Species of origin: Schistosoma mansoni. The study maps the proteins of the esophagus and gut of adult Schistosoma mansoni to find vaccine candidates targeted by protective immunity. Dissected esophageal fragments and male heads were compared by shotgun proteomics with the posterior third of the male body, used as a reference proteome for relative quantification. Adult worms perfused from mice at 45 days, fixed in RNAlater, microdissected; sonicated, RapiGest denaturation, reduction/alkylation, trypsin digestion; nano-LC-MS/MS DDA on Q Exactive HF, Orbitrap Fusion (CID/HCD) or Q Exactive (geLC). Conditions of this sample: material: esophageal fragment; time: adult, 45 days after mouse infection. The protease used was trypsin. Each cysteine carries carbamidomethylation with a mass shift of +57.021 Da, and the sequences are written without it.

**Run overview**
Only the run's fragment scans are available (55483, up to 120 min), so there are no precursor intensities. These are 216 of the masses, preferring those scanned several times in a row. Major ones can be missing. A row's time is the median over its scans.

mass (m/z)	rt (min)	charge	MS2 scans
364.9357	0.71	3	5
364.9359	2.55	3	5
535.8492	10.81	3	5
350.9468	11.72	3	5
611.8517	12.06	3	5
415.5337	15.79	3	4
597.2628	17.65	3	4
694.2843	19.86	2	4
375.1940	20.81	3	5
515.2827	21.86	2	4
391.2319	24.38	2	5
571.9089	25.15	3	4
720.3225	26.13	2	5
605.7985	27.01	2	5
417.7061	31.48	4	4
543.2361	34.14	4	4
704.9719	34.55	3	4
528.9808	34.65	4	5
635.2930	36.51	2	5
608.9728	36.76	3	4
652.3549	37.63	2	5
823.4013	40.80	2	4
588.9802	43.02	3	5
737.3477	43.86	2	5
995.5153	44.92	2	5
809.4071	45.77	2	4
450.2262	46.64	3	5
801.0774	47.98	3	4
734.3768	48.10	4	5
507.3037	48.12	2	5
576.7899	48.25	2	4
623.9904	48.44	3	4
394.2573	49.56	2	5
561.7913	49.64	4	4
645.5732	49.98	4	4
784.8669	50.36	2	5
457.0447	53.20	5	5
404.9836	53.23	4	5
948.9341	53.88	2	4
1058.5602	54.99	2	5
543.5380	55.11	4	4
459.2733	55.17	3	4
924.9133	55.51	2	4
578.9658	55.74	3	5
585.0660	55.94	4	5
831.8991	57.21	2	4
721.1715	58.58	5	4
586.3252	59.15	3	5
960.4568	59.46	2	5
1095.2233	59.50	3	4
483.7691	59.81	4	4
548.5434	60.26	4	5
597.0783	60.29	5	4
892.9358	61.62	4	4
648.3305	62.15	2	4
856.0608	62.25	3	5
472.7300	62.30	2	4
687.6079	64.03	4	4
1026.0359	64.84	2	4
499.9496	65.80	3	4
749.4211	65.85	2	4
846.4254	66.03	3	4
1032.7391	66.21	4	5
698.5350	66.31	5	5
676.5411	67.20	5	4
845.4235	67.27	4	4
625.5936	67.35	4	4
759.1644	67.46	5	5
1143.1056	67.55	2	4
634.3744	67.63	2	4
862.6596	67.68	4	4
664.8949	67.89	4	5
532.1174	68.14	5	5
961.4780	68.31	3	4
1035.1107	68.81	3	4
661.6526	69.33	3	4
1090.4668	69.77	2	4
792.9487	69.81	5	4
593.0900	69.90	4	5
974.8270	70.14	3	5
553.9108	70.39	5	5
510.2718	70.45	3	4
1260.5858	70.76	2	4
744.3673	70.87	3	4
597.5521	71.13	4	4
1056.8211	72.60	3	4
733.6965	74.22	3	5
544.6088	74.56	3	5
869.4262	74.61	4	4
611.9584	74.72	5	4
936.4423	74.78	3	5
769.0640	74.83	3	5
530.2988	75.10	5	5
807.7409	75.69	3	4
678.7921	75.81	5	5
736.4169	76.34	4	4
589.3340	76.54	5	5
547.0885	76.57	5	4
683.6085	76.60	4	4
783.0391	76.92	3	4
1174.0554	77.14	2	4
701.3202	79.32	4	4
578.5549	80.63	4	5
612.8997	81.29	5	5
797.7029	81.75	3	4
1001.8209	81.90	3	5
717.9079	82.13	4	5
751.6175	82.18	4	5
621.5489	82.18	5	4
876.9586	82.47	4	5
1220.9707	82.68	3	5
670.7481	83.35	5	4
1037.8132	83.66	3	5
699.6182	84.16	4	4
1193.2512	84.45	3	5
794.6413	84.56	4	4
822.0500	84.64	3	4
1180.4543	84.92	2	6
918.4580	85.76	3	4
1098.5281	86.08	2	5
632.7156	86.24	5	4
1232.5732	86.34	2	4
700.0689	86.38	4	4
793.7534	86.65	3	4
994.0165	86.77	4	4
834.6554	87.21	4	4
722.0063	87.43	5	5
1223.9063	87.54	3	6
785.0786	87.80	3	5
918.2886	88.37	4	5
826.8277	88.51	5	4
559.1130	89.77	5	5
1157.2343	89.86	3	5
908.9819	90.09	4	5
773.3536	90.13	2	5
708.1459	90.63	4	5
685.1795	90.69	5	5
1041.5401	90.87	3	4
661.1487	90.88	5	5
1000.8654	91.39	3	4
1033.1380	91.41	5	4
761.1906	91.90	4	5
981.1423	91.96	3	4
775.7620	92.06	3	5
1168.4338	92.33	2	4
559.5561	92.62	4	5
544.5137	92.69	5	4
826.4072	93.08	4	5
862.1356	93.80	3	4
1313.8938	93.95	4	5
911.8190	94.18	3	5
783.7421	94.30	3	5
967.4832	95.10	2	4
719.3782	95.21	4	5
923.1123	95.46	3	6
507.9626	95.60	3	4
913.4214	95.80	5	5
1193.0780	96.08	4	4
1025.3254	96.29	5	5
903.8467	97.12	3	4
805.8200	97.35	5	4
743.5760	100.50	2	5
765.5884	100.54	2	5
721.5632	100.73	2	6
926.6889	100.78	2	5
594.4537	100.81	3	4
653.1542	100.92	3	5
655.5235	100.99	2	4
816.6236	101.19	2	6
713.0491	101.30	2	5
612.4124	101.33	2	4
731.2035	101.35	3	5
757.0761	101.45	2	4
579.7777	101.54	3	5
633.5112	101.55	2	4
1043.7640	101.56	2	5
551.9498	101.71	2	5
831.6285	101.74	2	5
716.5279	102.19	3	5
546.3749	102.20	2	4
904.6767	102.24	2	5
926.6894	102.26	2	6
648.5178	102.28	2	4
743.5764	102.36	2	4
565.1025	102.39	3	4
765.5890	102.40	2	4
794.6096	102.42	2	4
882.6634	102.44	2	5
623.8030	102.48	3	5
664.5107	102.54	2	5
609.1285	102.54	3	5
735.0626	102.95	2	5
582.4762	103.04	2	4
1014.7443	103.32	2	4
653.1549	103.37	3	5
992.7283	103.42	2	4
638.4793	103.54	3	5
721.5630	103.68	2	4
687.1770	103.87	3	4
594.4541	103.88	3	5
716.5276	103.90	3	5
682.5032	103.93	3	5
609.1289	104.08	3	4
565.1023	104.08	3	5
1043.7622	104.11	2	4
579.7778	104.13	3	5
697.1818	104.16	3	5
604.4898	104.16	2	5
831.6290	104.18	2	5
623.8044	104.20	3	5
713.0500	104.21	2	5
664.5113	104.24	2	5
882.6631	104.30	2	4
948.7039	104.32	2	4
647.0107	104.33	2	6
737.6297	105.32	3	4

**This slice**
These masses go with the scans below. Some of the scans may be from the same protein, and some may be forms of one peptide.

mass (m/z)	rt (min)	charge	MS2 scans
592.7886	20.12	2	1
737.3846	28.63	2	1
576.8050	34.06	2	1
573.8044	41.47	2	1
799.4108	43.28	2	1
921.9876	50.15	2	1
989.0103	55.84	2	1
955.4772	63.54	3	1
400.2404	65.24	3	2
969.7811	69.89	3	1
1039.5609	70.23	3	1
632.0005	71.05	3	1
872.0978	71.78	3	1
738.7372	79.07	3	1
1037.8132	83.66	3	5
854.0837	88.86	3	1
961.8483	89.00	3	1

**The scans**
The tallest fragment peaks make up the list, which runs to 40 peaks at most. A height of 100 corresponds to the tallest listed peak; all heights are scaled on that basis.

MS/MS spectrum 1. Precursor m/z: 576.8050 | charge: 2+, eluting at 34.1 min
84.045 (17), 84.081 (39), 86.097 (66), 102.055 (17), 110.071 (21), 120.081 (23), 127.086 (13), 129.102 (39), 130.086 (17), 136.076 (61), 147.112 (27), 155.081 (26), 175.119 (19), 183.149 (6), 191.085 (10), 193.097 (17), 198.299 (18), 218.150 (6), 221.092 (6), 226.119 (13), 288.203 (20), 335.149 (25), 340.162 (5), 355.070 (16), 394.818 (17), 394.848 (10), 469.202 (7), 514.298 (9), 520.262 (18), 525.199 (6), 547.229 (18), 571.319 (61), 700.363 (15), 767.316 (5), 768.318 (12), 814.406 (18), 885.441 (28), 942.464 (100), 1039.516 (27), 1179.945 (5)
Annotation: immonium E-18 (84.045), immonium L/I (86.097), immonium E (102.055), PG-28 internal (127.086), PG internal (155.081), y1 (175.119), a2 (183.149), PGA internal (226.119), y2 (288.203), PGAN internal (340.162), PGANE internal (469.202), y4 (514.298), y10^2 (520.262), y5 (571.319), y6 (700.363), y7 (814.406), y8 (885.441), y9 (942.464), y10 (1039.516)
Best hit: IPGANEGPELR, 0.99

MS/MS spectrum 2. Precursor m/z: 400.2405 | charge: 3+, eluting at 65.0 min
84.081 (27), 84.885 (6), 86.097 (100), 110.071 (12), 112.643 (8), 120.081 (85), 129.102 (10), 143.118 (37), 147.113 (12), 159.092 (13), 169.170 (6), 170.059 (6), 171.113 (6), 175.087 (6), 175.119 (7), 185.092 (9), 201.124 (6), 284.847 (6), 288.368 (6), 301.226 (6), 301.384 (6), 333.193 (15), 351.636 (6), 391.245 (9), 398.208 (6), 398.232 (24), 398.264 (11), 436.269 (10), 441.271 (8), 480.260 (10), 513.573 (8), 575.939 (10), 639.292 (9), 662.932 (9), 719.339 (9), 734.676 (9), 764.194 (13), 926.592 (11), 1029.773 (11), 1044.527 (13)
Annotation: immonium K-17 (84.081), immonium L/I (86.097), immonium H (110.071), immonium F (120.081), y1-18 (129.102), GL-28 internal (143.118), y1 (147.113), immonium W (159.092), GL internal (171.113), y2 (333.193), b4 (436.269), y3 (480.260)
Best hit: KHGLLGLFWK, 0.75

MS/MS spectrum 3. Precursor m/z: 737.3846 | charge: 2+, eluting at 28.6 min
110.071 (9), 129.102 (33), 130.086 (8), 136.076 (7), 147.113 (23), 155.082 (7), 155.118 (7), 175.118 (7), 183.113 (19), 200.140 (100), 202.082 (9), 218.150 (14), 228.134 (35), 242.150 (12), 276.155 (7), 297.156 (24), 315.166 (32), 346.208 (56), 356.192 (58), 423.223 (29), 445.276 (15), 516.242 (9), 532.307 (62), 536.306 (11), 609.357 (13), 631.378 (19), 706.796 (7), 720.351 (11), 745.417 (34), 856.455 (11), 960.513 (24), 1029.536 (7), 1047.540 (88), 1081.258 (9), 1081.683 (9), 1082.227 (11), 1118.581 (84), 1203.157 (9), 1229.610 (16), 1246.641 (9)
Annotation: y1-18 (129.102), y1-17 (130.086), y1 (147.113), a2 (200.140), y2 (218.150), b2 (228.134), LQ internal (242.150), SVGA internal (315.166), y4 (346.208), b3 (356.192), y5 (445.276), y6 (532.307), y7 (631.378), y8 (745.417), y9-17 (856.455), y10 (960.513), y11-18 (1029.536), y11 (1047.540), y12 (1118.581), y13-17 (1229.610), y13 (1246.641)
Best hit: NLQASSQNVSVGAAK, 0.99

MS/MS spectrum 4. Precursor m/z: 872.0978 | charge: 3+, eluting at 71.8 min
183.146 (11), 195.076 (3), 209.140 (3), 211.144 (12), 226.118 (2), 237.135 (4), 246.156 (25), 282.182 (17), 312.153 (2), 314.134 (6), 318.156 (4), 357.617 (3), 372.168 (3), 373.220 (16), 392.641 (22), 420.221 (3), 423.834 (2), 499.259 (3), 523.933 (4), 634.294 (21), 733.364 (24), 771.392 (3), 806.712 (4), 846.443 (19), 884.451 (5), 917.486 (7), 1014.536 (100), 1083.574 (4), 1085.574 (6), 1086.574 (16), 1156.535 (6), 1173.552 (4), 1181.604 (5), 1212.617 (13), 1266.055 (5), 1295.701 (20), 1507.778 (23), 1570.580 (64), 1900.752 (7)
Annotation: PL internal (211.144), y2 (246.156), PLA internal (282.182), b3-18 (314.134), AWN internal (372.168), y9-17^2 (499.259), y5 (634.294), y6 (733.364), y7 (846.443), y8 (917.486), y9 (1014.536), y10 (1085.574), y12 (1295.701)
Best hit: ETTIAWNSETGEPLAPAIVWSDAR, 0.90

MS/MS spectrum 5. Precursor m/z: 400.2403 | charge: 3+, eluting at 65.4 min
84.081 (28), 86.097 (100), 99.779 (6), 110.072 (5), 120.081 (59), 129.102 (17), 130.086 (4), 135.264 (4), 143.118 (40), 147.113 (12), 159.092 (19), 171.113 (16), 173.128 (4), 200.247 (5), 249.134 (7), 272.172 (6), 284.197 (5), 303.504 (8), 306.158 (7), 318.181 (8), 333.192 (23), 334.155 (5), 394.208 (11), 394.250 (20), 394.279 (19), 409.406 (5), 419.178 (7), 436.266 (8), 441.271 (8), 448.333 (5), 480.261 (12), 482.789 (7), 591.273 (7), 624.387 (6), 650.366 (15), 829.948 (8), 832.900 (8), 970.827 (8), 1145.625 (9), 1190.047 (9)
Annotation: immonium K-17 (84.081), immonium L/I (86.097), immonium H (110.072), immonium F (120.081), y1-18 (129.102), y1-17 (130.086), GL-28 internal (143.118), y1 (147.113), immonium W (159.092), GL internal (171.113), b2-17 (249.134), GLL internal (284.197), b3-17 (306.158), GLF internal (318.181), y2 (333.192), FW internal (334.155), b4 (436.266), y3 (480.261), y5 (650.366)
Best hit: KHGLLGLFWK, 0.99

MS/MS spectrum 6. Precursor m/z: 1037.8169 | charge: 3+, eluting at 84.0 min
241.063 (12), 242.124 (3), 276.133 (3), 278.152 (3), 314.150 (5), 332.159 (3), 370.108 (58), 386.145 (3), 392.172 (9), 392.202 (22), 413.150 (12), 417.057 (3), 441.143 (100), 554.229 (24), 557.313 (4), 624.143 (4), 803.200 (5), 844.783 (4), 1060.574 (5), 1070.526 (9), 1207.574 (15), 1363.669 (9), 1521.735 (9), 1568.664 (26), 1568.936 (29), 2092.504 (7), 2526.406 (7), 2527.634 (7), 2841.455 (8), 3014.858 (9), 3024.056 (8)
Annotation: none
Best hit: no reliable match

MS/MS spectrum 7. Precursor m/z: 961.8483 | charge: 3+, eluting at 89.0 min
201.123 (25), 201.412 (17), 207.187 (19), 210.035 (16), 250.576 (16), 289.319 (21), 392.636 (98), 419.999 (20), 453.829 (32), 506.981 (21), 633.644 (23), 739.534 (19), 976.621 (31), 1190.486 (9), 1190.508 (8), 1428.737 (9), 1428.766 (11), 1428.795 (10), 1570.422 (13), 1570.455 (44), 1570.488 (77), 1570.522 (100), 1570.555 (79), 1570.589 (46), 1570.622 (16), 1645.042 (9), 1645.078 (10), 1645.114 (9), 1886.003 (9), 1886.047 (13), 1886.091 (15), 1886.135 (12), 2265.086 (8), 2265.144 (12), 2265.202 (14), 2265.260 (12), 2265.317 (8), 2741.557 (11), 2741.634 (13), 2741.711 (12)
Annotation: none
Best hit: unknown

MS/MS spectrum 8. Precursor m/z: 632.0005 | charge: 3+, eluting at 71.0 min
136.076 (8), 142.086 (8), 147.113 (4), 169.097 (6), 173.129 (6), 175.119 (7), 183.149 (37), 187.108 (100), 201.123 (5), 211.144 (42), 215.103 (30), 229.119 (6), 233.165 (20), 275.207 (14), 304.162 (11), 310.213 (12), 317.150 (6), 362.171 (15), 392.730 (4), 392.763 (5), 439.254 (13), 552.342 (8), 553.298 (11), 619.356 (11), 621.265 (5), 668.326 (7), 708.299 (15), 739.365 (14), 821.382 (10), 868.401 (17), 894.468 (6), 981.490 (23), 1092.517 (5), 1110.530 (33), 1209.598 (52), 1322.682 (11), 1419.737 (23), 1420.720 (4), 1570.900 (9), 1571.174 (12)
Annotation: immonium Y (136.076), y1 (147.113), IP-28 internal (183.149), a2 (187.108), VE-28 internal (201.123), IP internal (211.144), b2 (215.103), VE internal (229.119), y2 (275.207), PLV internal (310.213), b3 (362.171), PLVE internal (439.254), PLVEL internal (552.342), y4 (553.298), y5 (668.326), y6 (739.365), y7 (868.401), y8 (981.490), y9-18 (1092.517), y9 (1110.530), y10 (1209.598), y11 (1322.682), y12 (1419.737)
Best hit: DVFIPLVELEADYDKK, 0.99

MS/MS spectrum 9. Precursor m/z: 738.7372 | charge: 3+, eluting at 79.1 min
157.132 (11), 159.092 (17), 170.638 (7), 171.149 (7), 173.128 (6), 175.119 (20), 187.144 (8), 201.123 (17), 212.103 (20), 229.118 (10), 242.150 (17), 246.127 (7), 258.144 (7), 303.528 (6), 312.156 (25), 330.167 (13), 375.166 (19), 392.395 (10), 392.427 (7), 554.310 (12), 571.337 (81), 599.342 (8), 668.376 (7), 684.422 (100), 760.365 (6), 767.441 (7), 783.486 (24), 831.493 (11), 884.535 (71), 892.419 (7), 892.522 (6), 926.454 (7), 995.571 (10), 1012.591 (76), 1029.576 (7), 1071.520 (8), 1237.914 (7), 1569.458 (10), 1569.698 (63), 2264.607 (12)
Annotation: immonium W (159.092), y1 (175.119), a2 (201.123), PN internal (212.103), b2 (229.118), IQ internal (242.150), b3-18 (312.156), b3 (330.167), PNY internal (375.166), y4-17 (554.310), y4 (571.337), y5 (684.422), y6 (783.486), y7 (884.535), b9 (926.454), y8-17 (995.571), y8 (1012.591), b10-18 (1071.520)
Best hit: LDTIQGSPNYLQTVLPLWR, 0.99

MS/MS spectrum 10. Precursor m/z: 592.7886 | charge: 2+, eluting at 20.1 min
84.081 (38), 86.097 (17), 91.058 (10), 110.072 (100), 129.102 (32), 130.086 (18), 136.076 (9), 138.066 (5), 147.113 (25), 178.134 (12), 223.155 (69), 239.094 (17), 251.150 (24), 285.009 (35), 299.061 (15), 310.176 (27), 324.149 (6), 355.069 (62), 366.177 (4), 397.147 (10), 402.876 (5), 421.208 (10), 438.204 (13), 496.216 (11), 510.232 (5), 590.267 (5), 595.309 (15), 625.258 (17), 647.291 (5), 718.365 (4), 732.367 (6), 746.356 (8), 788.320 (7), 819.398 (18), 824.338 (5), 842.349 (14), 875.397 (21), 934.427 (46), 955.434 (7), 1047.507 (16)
Annotation: immonium K-17 (84.081), immonium L/I (86.097), immonium H (110.072), y1-18 (129.102), y1-17 (130.086), y1 (147.113), a2 (223.155), b2 (251.150), b3 (366.177), y7 (819.398), y8 (934.427), y9 (1047.507)
Best hit: HLDAMQLNDK, 0.90

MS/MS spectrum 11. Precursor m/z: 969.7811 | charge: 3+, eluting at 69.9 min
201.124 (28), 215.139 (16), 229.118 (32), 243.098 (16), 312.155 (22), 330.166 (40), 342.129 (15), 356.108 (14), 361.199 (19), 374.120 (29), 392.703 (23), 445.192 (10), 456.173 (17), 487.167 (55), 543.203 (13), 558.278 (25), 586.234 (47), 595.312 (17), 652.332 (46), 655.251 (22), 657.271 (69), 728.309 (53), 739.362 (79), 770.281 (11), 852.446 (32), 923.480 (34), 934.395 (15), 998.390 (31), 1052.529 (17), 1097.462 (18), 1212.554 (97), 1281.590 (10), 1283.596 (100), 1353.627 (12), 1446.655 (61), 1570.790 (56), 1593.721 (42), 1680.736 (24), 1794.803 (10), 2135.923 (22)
Annotation: a2 (201.124), IT internal (215.139), b2 (229.118), DIT-18 internal (312.155), DIT internal (330.166), PED internal (342.129), y2 (361.199), DITD internal (445.192), PEDN internal (456.173), PEDNS internal (543.203), b5 (558.278), y4 (595.312), y5 (652.332), y6 (739.362), y7 (852.446), y8 (923.480), y9 (1052.529), y10 (1212.554), y11 (1283.596), y12 (1446.655), y13 (1593.721), y15 (1794.803), y18 (2135.923)
Best hit: LDITDLTPEDNSFYACEALSGPHWR, 0.85 or LDTIDLTPEDNSFYACEALSGPHWR, 0.10

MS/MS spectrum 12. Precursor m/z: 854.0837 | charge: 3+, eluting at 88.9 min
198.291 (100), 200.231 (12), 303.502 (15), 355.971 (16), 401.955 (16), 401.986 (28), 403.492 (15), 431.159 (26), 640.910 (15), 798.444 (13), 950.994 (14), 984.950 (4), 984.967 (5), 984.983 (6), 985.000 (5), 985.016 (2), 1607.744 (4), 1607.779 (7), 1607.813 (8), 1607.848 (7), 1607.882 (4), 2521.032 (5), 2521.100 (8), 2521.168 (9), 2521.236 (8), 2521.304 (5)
Annotation: none
Best hit: no peptide assigned

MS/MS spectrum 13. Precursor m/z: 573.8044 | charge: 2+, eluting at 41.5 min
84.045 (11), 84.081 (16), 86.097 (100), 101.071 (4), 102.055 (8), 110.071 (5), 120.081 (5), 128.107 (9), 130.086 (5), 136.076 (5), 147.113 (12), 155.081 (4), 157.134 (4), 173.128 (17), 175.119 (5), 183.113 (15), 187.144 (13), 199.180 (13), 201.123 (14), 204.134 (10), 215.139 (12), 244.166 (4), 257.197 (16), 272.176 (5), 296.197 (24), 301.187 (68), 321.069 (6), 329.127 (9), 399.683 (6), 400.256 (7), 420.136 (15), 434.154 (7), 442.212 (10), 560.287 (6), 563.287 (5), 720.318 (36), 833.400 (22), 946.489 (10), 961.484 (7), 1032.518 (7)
Annotation: immonium K-17 (84.081), immonium L/I (86.097), y1-17 (130.086), y1 (147.113), PG internal (155.081), a2 (173.128), b2-18 (183.113), TL-28 internal (187.144), b2 (201.123), y2 (204.134), TL internal (215.139), b3-18 (296.197), y3 (301.187), CC internal (321.069), y4 (400.256), CCV internal (420.136), ICC internal (434.154), y5 (560.287), y6 (720.318), y7 (833.400), y8 (946.489)
Best hit: VTLICCVPGK, 0.99

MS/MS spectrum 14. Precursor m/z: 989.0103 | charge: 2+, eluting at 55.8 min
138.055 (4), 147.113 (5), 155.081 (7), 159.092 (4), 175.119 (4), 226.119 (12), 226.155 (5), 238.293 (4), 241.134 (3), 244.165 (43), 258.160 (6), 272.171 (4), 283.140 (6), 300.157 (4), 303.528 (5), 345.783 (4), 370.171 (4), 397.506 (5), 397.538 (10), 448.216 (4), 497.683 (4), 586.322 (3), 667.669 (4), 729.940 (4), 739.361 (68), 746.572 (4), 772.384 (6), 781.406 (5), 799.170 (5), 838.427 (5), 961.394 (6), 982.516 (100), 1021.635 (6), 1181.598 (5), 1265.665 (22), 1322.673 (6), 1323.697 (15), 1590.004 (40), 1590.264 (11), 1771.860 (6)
Annotation: y1 (147.113), GP internal (155.081), immonium W (159.092), PQ internal (226.119), y2-18 (226.155), y2 (244.165), a2 (258.160), GPQ internal (283.140), LGE internal (300.157), GPQS internal (370.171), y5 (586.322), y7 (772.384), y9 (982.516), y12 (1265.665), y13 (1322.673)
Best hit: WVGPQSGPSVPLGELNDPK, 0.90

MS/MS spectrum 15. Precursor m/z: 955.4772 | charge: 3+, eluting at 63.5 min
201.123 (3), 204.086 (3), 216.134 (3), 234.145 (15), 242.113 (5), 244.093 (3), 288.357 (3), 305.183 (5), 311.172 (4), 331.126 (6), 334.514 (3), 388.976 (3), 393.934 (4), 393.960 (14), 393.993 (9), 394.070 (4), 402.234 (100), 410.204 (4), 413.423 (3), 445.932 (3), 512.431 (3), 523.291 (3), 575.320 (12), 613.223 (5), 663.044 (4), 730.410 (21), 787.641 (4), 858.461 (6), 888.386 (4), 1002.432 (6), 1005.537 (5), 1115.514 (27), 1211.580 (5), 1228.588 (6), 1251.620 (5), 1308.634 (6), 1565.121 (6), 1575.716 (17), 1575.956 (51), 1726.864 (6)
Annotation: LS internal (201.123), y2-18 (216.134), y2 (234.145), QD internal (244.093), y3 (305.183), SQD internal (331.126), y4 (402.234), b5-17 (410.204), y8 (730.410), y9 (858.461), b9 (888.386), b10 (1002.432), y10 (1005.537), b11 (1115.514), b12-17 (1211.580), b12 (1228.588), y13 (1308.634)
Best hit: LGQGASQMDNLLLSQDSTFQGATVPASK, 0.90

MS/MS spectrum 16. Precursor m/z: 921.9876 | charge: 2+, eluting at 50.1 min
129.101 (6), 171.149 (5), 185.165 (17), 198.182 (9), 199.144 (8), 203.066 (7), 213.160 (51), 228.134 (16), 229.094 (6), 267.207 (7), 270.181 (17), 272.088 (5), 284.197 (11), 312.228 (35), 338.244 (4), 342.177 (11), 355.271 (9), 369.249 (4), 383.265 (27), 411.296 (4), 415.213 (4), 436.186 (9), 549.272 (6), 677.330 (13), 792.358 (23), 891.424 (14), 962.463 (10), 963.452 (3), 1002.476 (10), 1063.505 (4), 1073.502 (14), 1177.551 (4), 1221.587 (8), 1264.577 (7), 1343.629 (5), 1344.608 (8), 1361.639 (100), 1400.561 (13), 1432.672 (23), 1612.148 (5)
Annotation: y1-18 (129.101), VV-28 internal (171.149), a2 (185.165), VV internal (199.144), b2 (213.160), VVA internal (270.181), b3 (312.228), LVVA internal (383.265), b4 (411.296), y3 (436.186), y4 (549.272), y5 (677.330), y6 (792.358), y7 (891.424), y8 (962.463), y9 (1063.505), y10 (1177.551), y11 (1264.577), y12-18 (1343.629), y12-17 (1344.608), y12 (1361.639), y13 (1432.672)
Best hit: VLVVAPSNTAVDQLCEK, 0.99

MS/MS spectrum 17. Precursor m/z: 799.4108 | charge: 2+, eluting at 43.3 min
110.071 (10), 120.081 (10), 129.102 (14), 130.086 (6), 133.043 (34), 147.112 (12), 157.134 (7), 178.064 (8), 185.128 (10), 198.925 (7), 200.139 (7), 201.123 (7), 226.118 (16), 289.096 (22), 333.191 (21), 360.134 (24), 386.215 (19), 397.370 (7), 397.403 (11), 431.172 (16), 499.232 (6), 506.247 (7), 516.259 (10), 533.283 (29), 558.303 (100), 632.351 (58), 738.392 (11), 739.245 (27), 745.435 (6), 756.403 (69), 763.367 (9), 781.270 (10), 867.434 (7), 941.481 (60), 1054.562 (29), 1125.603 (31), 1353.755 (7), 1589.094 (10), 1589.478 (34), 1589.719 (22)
Annotation: y1-18 (129.102), y1-17 (130.086), immonium C(cam) (133.043), y1 (147.112), a2 (157.134), b2 (185.128), QP internal (226.118), CQ internal (289.096), y2 (333.191), ACQ internal (360.134), ACQA internal (431.172), y4 (558.303), y6-18 (738.392), y6 (756.403), y7-17 (867.434), y8 (941.481), y9 (1054.562), y10 (1125.603)
Best hit: IACQALGQPTPQWK, 0.99

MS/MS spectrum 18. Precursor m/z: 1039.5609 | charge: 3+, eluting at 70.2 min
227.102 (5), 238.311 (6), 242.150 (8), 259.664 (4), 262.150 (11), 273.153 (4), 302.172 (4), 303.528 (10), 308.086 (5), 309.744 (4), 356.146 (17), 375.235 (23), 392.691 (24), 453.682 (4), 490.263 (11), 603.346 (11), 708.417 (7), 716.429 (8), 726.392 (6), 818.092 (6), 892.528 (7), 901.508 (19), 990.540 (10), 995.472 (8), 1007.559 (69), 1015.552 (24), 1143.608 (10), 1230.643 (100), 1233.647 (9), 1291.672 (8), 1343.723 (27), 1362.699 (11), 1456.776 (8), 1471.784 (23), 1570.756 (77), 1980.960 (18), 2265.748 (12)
Annotation: PE internal (227.102), b2 (242.150), y2 (262.150), PEE internal (356.146), y3 (375.235), y4 (490.263), y5 (603.346), b6 (708.417), y6 (716.429), b8 (892.528), y8 (901.508), b9-17 (990.540), b9 (1007.559), y9 (1015.552), y10 (1143.608), y11 (1230.643), b11 (1233.647), y12 (1343.723), b12 (1362.699), y13 (1471.784)
Best hit: QLNRPVALDPEELGIQISQNGQILDISR, 0.99

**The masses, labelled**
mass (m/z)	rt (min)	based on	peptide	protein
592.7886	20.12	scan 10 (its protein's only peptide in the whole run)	HLDAMQLNDK	Putative dedicator of cytokinesis protein 1 (DOCK1) (A0A3Q0KDW4) (rests on one peptide)
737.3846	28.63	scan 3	NLQASSQNVSVGAAK	Nonsense-mediated mRNA decay protein 1 (Rent1),putative (A0A3Q0KGP9)
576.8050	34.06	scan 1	IPGANEGPELR	Nonsense-mediated mRNA decay protein 1 (Rent1),putative (A0A3Q0KGP9)
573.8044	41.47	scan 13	VTLICCVPGK	Ig-like domain-containing protein (A0A3Q0KRS0)
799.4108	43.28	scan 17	IACQALGQPTPQWK	Ig-like domain-containing protein (A0A3Q0KRS0)
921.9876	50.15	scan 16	VLVVAPSNTAVDQLCEK	Nonsense-mediated mRNA decay protein 1 (Rent1),putative (A0A3Q0KGP9)
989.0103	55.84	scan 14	WVGPQSGPSVPLGELNDPK	Ig-like domain-containing protein (A0A3Q0KRS0)
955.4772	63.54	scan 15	LGQGASQMDNLLLSQDSTFQGATVPASK	Nonsense-mediated mRNA decay protein 1 (Rent1),putative (A0A3Q0KGP9)
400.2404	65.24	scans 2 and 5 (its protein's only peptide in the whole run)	KHGLLGLFWK	Protein kish (G4LWZ9) (rests on one peptide)
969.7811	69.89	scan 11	LDITDLTPEDNSFYACEALSGPHWR	Ig-like domain-containing protein (A0A3Q0KRS0)
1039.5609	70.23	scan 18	QLNRPVALDPEELGIQISQNGQILDISR	Ig-like domain-containing protein (A0A3Q0KRS0)
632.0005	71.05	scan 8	DVFIPLVELEADYDKK	Nonsense-mediated mRNA decay protein 1 (Rent1),putative (A0A3Q0KGP9)
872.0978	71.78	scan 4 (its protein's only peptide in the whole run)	ETTIAWNSETGEPLAPAIVWSDAR	Probable glycerol kinase (A0A5K4EP71) (rests on one peptide)
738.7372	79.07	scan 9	LDTIQGSPNYLQTVLPLWR	Ig-like domain-containing protein (A0A3Q0KRS0)
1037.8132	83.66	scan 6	unlabelled	-
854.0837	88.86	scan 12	unlabelled	-
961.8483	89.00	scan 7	unlabelled	-

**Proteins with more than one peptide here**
- Scans 1, 3, 8, 15 and 16: 5 peptides of Nonsense-mediated mRNA decay protein 1 (Rent1),putative (A0A3Q0KGP9). These scans cover residues 280-295, 323-333, 495-511, 1154-1168 and 1244-1271 of its 1325 residues.
- Scans 9, 11, 13, 14, 17 and 18: 6 peptides of Ig-like domain-containing protein (A0A3Q0KRS0). These scans cover residues 54-63, 267-294, 388-406, 751-775 and 835-867 of its 1191 residues.